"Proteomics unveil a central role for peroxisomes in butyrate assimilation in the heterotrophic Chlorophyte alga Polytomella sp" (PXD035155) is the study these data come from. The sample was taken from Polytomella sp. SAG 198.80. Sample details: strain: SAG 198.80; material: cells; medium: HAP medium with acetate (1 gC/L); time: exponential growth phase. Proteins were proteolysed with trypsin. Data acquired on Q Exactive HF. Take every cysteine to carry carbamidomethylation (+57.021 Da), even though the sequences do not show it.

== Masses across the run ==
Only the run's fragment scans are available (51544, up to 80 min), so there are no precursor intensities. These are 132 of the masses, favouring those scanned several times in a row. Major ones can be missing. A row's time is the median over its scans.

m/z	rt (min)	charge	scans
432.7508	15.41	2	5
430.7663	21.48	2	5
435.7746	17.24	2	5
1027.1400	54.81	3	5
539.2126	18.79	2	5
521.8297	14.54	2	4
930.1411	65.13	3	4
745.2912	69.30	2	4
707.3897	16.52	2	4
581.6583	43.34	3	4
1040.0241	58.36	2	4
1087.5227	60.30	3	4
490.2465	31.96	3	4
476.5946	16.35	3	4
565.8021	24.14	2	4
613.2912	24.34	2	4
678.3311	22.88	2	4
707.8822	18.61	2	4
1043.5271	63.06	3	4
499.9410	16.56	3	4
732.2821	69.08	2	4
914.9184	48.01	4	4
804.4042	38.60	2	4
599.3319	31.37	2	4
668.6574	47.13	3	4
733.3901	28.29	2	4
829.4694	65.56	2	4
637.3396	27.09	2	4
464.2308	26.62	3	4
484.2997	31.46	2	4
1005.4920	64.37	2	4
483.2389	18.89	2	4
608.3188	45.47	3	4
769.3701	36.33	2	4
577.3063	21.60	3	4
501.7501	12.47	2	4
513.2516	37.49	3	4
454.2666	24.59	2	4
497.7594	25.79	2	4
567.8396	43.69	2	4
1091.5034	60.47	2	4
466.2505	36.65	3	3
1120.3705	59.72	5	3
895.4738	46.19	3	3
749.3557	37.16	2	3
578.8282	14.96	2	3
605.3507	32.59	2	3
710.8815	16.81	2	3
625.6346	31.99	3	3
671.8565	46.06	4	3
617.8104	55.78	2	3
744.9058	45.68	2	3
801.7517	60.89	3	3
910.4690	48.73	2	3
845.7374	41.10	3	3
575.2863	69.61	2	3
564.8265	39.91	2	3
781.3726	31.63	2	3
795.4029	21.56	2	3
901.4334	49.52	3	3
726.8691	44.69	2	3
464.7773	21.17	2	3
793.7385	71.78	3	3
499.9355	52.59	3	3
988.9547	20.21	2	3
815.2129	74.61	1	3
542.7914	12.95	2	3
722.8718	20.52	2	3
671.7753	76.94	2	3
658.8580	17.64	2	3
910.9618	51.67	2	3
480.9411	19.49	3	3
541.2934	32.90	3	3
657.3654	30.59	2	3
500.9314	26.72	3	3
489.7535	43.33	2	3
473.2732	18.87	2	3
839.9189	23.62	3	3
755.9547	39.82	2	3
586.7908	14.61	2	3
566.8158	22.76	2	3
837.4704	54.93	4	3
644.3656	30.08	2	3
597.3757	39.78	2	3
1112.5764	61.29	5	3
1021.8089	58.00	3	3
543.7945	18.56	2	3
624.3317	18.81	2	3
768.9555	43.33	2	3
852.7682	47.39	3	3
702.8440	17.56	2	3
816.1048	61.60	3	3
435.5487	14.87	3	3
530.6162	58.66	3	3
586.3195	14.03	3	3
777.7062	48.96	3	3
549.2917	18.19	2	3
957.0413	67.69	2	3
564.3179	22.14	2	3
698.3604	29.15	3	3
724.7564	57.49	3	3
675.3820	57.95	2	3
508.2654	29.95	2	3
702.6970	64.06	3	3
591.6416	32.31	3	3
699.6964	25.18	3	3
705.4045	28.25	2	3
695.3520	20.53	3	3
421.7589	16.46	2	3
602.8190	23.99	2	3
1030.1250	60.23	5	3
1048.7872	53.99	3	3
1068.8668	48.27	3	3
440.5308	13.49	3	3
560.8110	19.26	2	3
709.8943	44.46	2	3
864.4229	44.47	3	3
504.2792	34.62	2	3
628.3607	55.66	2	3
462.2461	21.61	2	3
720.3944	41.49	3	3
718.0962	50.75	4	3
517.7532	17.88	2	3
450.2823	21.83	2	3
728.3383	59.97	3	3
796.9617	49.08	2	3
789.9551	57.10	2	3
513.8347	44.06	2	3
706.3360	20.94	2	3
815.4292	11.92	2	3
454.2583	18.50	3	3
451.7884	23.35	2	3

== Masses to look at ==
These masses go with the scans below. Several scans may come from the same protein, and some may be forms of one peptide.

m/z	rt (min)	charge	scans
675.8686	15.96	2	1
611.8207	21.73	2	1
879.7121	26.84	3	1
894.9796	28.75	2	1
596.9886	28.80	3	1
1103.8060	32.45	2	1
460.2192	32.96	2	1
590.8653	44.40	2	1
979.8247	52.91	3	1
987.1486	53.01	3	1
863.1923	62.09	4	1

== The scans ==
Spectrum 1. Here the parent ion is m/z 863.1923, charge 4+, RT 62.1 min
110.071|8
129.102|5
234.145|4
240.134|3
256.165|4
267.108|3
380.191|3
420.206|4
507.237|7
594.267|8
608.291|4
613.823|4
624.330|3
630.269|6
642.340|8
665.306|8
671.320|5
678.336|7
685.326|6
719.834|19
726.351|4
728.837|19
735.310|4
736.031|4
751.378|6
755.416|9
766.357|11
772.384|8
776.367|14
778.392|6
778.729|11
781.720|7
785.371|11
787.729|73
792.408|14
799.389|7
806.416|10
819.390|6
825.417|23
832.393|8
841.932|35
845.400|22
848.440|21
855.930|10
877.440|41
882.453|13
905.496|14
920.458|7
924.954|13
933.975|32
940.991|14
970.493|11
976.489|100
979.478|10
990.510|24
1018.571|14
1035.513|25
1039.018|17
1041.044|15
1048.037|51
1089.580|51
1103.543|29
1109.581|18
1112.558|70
Ion assignments:
234.145  y2
420.206  y4
507.237  y5
594.267  y6
665.306  y7
766.357  y8
976.489  y10
1089.580  y11
613.823  y12 2+
678.336  y13 2+
792.408  y15 2+
940.991  y18 2+
1041.044  y20 2+
1109.581  y21 2+
256.165  b3
642.340  b6
755.416  b7
685.326  b12 2+
728.837  b13 2+
785.371  b14 2+
841.932  b15 2+
877.440  b16 2+
933.975  b17 2+
990.510  b18 2+
1048.037  b19 2+
1112.558  b20 2+
787.729  b21 3+
825.417  b22 3+
845.400  y9-H2O
624.330  b6-H2O
608.291  b11-NH3 2+
719.834  b13-H2O 2+
776.367  b14-H2O 2+
1039.018  b19-H2O 2+
1103.543  b20-H2O 2+
129.102  a2
267.108  internal EH
380.191  internal EHL
110.071  immonium H
Likeliest peptide: GVVEKELSETCHSILALLDEHLIPTASSGESK [confident]
Protein: 14-3-3 domain-containing protein (PPAR00522_LOCUS3004, A0A7S0YEX3, Polytomella parva)

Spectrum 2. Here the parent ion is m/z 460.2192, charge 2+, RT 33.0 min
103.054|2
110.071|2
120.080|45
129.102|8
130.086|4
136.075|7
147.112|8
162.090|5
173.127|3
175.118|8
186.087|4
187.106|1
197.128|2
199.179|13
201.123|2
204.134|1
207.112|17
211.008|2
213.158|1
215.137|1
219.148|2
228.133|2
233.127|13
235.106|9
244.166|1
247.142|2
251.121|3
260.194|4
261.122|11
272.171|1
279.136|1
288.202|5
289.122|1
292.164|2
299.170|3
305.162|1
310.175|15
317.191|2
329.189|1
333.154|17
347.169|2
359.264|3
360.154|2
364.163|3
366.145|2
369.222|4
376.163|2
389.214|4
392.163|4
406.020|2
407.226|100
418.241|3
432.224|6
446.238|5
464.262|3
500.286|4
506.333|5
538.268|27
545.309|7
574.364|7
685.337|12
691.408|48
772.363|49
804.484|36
Ion assignments:
147.112  y1
310.175  y2
407.226  y3
538.268  y4
685.337  y5
772.363  y6
235.106  b2
129.102  y1-H2O
130.086  y1-NH3
292.164  y2-H2O
389.214  y3-H2O
261.122  y4-NH3 2+
364.163  b3-H2O
207.112  a2
366.145  internal SFM
376.163  internal FMP
392.163  internal MPY
120.080  immonium F
136.075  immonium Y
Likeliest peptide: FSFMPYK [confident]
Protein: CRM domain-containing protein (PPAR00522_LOCUS16781, A0A7S0V9B6, Polytomella parva)

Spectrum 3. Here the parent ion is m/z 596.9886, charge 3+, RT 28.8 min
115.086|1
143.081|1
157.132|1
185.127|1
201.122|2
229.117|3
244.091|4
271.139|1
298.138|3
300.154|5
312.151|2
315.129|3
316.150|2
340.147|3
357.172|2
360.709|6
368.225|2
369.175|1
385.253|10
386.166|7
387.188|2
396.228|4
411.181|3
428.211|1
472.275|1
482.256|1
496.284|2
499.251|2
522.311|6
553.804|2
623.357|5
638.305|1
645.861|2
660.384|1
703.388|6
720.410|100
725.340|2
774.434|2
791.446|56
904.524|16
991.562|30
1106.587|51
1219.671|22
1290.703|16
Ion assignments:
385.253  y3
522.311  y4
623.357  y5
720.410  y6
360.709  y6 2+
791.446  y7
396.228  y7 2+
904.524  y8
991.562  y9
496.284  y9 2+
1106.587  y10
1219.671  y11
1290.703  y12
645.861  y12 2+
143.081  b2
271.139  b3
386.166  b4
499.251  b5
368.225  y3-NH3
703.388  y6-NH3
115.086  a2
157.132  internal IA-CO
185.127  internal IA
201.122  internal SL
229.117  internal DI
244.091  internal QD
298.138  internal LDS-H2O
300.154  internal DIA
315.129  internal AQD
316.150  internal LDS
357.172  internal QDI
387.188  internal ALDS
428.211  internal AQDI
Likeliest peptide: AAQDIALDSLAPTHPIR [confident]
Protein: 14-3-3 domain-containing protein (PPAR00522_LOCUS3004, A0A7S0YEX3, Polytomella parva)

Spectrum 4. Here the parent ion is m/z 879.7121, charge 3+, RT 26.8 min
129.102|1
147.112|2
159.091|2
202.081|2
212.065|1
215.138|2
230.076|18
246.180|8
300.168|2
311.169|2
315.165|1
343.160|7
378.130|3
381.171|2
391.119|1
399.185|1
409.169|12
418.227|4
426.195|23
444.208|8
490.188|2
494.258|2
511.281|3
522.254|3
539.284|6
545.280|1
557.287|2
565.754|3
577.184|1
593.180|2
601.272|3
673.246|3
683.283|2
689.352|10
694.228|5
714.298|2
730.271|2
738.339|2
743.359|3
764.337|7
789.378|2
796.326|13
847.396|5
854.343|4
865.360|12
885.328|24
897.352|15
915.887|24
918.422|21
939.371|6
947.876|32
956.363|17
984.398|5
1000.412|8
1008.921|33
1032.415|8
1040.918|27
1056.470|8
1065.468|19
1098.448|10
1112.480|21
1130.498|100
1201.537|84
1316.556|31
Ion assignments:
147.112  y1
246.180  y2
418.227  y4
689.352  y6
918.422  y8
1130.498  y10
565.754  y10 2+
1201.537  y11
601.272  y11 2+
1316.556  y12
796.326  y14 2+
897.352  y16 2+
947.876  y17 2+
1040.918  y18 2+
230.076  b2
343.160  b3
444.208  b4
557.287  b5
743.359  b6
129.102  y1-H2O
1112.480  y10-H2O
714.298  y13-NH3 2+
764.337  y14-CH4SO 2+
865.360  y16-CH4SO 2+
915.887  y17-CH4SO 2+
939.371  y17-NH3 2+
1008.921  y18-CH4SO 2+
1032.415  y18-NH3 2+
212.065  b2-H2O
426.195  b4-H2O
539.284  b5-H2O
202.081  a2
315.165  a3
215.138  internal LT
300.168  internal LW
490.188  internal WTSD
159.091  immonium W
Likeliest peptide: DNLTLWTSDM[Oxidation]QDAPDNDRDGDVK [confident]
Protein: 14-3-3 domain-containing protein (PPAR00522_LOCUS3004, A0A7S0YEX3, Polytomella parva)

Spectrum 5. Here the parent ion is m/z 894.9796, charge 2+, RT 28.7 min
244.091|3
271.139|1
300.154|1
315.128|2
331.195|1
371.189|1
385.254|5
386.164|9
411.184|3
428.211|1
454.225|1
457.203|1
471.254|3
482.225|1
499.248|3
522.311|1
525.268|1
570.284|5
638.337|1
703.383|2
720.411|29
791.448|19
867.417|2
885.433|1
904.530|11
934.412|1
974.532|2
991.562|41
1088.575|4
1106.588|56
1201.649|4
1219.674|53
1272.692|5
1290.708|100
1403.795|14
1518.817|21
The same neutral mass as scan 3, in a different charge state and at about the same time. Recurring here: scan 3's y4, y6, y7, y8, y9, y10, y11 and y12.
Ion assignments:
385.254  y3
522.311  y4
720.411  y6
791.448  y7
904.530  y8
991.562  y9
1106.588  y10
1219.674  y11
1290.708  y12
1403.795  y13
1518.817  y14
271.139  b3
386.164  b4
499.248  b5
570.284  b6
885.433  b9
703.383  y6-NH3
974.532  y9-NH3
1088.575  y10-H2O
1272.692  y12-H2O
482.225  b5-NH3
867.417  b9-H2O
471.254  a5
244.091  internal QD
300.154  internal DIA
315.128  internal AQD
428.211  internal AQDI
Likeliest peptide: AAQDIALDSLAPTHPIR [confident]
Protein: 14-3-3 domain-containing protein (PPAR00522_LOCUS3004, A0A7S0YEX3, Polytomella parva)

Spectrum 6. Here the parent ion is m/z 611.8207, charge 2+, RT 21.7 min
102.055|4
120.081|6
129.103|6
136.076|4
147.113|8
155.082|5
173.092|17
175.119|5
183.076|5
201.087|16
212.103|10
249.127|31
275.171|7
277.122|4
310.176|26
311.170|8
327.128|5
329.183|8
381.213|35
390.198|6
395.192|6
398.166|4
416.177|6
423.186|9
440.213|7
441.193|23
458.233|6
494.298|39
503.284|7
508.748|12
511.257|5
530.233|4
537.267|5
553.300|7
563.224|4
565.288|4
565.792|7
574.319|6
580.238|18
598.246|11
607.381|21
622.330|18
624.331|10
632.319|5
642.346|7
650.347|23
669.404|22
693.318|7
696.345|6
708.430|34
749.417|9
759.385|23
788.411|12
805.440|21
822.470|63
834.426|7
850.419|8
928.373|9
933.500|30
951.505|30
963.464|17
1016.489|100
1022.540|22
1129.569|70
Ion assignments:
147.113  y1
310.176  y2
381.213  y3
494.298  y4
607.381  y5
708.430  y6
822.470  y7
201.087  b2
129.103  y1-H2O
805.440  y7-NH3
933.500  y8-H2O
183.076  b2-H2O
598.246  b6-H2O
102.055  a1
173.092  a2
311.170  internal NTL-H2O
329.183  internal NTL
416.177  internal AENT
136.076  immonium Y
Likeliest peptide: EAAENTLLAYK [confident]
Protein: 14-3-3 domain-containing protein (PPAR00522_LOCUS3004, A0A7S0YEX3, Polytomella parva)

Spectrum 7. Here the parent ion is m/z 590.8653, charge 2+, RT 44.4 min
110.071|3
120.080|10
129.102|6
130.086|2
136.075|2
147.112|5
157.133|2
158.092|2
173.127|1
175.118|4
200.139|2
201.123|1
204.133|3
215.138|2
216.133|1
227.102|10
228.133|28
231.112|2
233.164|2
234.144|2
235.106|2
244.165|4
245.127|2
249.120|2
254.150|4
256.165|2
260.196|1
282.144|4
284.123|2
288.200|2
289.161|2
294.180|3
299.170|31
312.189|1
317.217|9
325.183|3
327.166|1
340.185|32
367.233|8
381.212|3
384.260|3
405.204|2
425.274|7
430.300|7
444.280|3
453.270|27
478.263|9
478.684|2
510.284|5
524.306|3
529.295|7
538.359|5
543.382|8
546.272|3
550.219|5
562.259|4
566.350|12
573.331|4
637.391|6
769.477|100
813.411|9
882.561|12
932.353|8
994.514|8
Ion assignments:
147.112  y1
204.133  y2
317.217  y3
430.300  y4
543.382  y5
769.477  y7
882.561  y8
228.133  b2
299.170  b3
129.102  y1-H2O
130.086  y1-NH3
282.144  b3-NH3
200.139  a2
227.102  internal PE
340.185  internal LPE
453.270  internal LPEI
566.350  internal PEIIL
Likeliest peptide: LNALPEIILGK [confident]
Protein: CRM domain-containing protein (PPAR00522_LOCUS16781, A0A7S0V9B6, Polytomella parva)

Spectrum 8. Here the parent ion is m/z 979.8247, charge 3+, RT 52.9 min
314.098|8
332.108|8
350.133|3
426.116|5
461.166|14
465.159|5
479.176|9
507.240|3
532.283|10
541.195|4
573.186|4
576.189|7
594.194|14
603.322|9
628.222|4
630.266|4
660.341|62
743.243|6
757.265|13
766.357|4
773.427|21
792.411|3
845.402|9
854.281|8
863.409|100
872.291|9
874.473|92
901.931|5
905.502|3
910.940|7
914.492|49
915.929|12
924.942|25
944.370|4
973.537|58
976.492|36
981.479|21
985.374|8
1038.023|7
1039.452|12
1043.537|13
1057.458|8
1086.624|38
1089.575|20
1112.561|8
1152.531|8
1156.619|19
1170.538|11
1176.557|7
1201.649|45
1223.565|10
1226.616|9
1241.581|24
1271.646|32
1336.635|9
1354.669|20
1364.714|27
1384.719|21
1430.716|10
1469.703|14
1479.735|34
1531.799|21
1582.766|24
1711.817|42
Against scan 1, the neutral mass is about 512.29 Da lighter. Recurring here: scan 1's y5, y8, y10 and y11.
Ion assignments:
507.240  y5
766.357  y8
863.409  y9
976.492  y10
1089.575  y11
944.370  b8
1057.458  b9
1170.538  b10
1241.581  b11
1354.669  b12
1582.766  b14
1711.817  b15
924.942  b16 2+
981.479  b17 2+
1038.023  b18 2+
845.402  y9-H2O
1039.452  b9-H2O
1152.531  b10-H2O
1223.565  b11-H2O
915.929  b16-H2O 2+
Likeliest peptide: ELSETCHSILALLDEHLIPTASSGESK [probable]
Protein: 14-3-3 domain-containing protein (PPAR00522_LOCUS3004, A0A7S0YEX3, Polytomella parva)

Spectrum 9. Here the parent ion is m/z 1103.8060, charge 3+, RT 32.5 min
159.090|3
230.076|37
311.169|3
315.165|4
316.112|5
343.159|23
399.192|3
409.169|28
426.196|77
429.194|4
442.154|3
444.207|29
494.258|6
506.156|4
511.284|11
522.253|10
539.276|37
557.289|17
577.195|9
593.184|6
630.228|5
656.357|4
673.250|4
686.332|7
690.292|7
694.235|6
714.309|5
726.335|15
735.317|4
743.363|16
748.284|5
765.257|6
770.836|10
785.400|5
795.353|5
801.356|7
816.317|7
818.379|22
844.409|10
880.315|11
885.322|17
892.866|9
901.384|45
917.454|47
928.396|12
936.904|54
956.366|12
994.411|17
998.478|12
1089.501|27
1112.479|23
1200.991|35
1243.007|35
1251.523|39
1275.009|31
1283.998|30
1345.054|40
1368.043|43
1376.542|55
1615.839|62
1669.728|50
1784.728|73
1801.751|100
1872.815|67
Ion assignments:
577.195  y5
690.292  y6
818.379  y7
917.454  y8
1089.501  y10
795.353  y14 2+
1801.751  y16
901.384  y16 2+
1872.815  y17
936.904  y17 2+
994.411  y18 2+
1376.542  y24 2+
230.076  b2
343.159  b3
444.207  b4
557.289  b5
743.363  b6
844.409  b7
316.112  y3-NH3
673.250  y6-NH3
801.356  y7-NH3
1784.728  y16-NH3
892.866  y16-NH3 2+
928.396  y17-NH3 2+
1275.009  y23-NH3 2+
1368.043  y24-NH3 2+
426.196  b4-H2O
539.276  b5-H2O
726.335  b6-NH3
315.165  a3
429.194  internal LEDA
442.154  internal PDND
506.156  internal DM[Oxidation]QD
159.090  immonium W
Likeliest peptide: DNLTLWTSDM[Oxidation]QDAPDNDRDGDVKLEDAEN at M+1 [probable]
Protein: 14-3-3 domain-containing protein (PPAR00522_LOCUS3004, A0A7S0YEX3, Polytomella parva)

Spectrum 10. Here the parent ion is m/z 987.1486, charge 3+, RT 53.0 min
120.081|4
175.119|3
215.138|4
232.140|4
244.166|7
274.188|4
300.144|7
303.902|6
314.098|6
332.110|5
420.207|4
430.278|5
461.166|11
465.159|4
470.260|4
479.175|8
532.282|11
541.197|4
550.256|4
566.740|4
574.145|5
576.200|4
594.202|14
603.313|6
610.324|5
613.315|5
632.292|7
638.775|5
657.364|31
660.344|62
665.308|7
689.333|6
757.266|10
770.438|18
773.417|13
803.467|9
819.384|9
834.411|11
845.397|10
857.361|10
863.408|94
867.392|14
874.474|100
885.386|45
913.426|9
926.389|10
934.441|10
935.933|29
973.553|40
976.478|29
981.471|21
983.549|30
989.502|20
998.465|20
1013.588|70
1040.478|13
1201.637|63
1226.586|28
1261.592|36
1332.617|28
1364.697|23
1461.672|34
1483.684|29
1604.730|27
Ion assignments:
420.207  y4
665.308  y7
863.408  y9
976.478  y10
857.361  b7
1604.730  b14
867.392  b15 2+
935.933  b16 2+
845.397  y9-H2O
1261.592  b23-H2O 2+
215.138  a2
981.471  precursor-NH3 3+
Likeliest peptide: ELSETCHSILALLDEHLIPTASSGESK, carrying a sodium ion in place of a proton (+21.982 Da) at an undetermined site [possible]
Protein: 14-3-3 domain-containing protein (PPAR00522_LOCUS3004, A0A7S0YEX3, Polytomella parva), if the peptide is right

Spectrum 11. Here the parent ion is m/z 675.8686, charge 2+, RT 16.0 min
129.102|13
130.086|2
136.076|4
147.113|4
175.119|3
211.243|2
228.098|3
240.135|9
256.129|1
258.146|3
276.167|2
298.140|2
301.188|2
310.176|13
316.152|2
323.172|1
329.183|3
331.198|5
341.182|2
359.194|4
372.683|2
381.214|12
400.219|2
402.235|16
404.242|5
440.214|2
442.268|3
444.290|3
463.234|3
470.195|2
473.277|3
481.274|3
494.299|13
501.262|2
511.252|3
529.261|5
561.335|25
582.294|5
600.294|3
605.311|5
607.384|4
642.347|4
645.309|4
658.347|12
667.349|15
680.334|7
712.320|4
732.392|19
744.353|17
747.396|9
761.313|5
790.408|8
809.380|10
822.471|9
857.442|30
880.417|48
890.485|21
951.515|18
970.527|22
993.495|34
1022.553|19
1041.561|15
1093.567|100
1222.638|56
Against scan 6, this peptide measures about 128.10 Da heavier. The peaks in common include scan 6's y1, y2, y3, y4, y5 and y7. Shifted by that mass: scan 6's b2 to 329.183 (b3 here).
Ion assignments:
147.113  y1
310.176  y2
381.214  y3
494.299  y4
607.384  y5
822.471  y7
951.515  y8
1022.553  y9
1222.638  y11
258.146  b2
329.183  b3
400.219  b4
529.261  b5
744.353  b7
372.683  b7 2+
857.442  b8
970.527  b9
1041.561  b10
129.102  y1-H2O
130.086  y1-NH3
240.135  b2-H2O
511.252  b5-H2O
301.188  a3
667.349  precursor-NH3 2+
442.268  internal NTLL
136.076  immonium Y
Likeliest peptide: KEAAENTLLAYK [confident]
Protein: 14-3-3 domain-containing protein (PPAR00522_LOCUS3004, A0A7S0YEX3, Polytomella parva)

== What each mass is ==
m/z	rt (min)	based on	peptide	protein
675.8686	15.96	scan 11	KEAAENTLLAYK	14-3-3 domain-containing protein (A0A7S0YEX3)
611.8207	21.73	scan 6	EAAENTLLAYK	14-3-3 domain-containing protein (A0A7S0YEX3)
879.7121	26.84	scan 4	DNLTLWTSDM[Oxidation]QDAPDNDRDGDVK	14-3-3 domain-containing protein (A0A7S0YEX3)
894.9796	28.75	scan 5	AAQDIALDSLAPTHPIR	14-3-3 domain-containing protein (A0A7S0YEX3)
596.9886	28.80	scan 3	AAQDIALDSLAPTHPIR	14-3-3 domain-containing protein (A0A7S0YEX3)
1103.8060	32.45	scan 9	DNLTLWTSDM[Oxidation]QDAPDNDRDGDVKLEDAEN at M+1	14-3-3 domain-containing protein (A0A7S0YEX3)
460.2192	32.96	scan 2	FSFMPYK	CRM domain-containing protein (A0A7S0V9B6)
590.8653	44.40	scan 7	LNALPEIILGK	CRM domain-containing protein (A0A7S0V9B6)
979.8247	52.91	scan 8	ELSETCHSILALLDEHLIPTASSGESK	14-3-3 domain-containing protein (A0A7S0YEX3)
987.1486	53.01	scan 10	ELSETCHSILALLDEHLIPTASSGESK, carrying a sodium ion in place of a proton (+21.982 Da) at an undetermined site (only a guess)	14-3-3 domain-containing protein (A0A7S0YEX3), if the peptide is right
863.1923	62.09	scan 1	GVVEKELSETCHSILALLDEHLIPTASSGESK	14-3-3 domain-containing protein (A0A7S0YEX3)

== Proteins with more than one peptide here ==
- Scans 1, 3, 4, 5, 6, 8, 9 and 11: 7 peptides of 14-3-3 domain-containing protein (PPAR00522_LOCUS3004, A0A7S0YEX3, Polytomella parva). These scans cover residues 92-123, 147-175 and 231-259 of its 259 residues. Scan 10 may belong here too.
- Scans 2 and 7: 2 peptides of CRM domain-containing protein (PPAR00522_LOCUS16781, A0A7S0V9B6, Polytomella parva). These scans cover residues 126-132 and 268-278 of its 340 residues.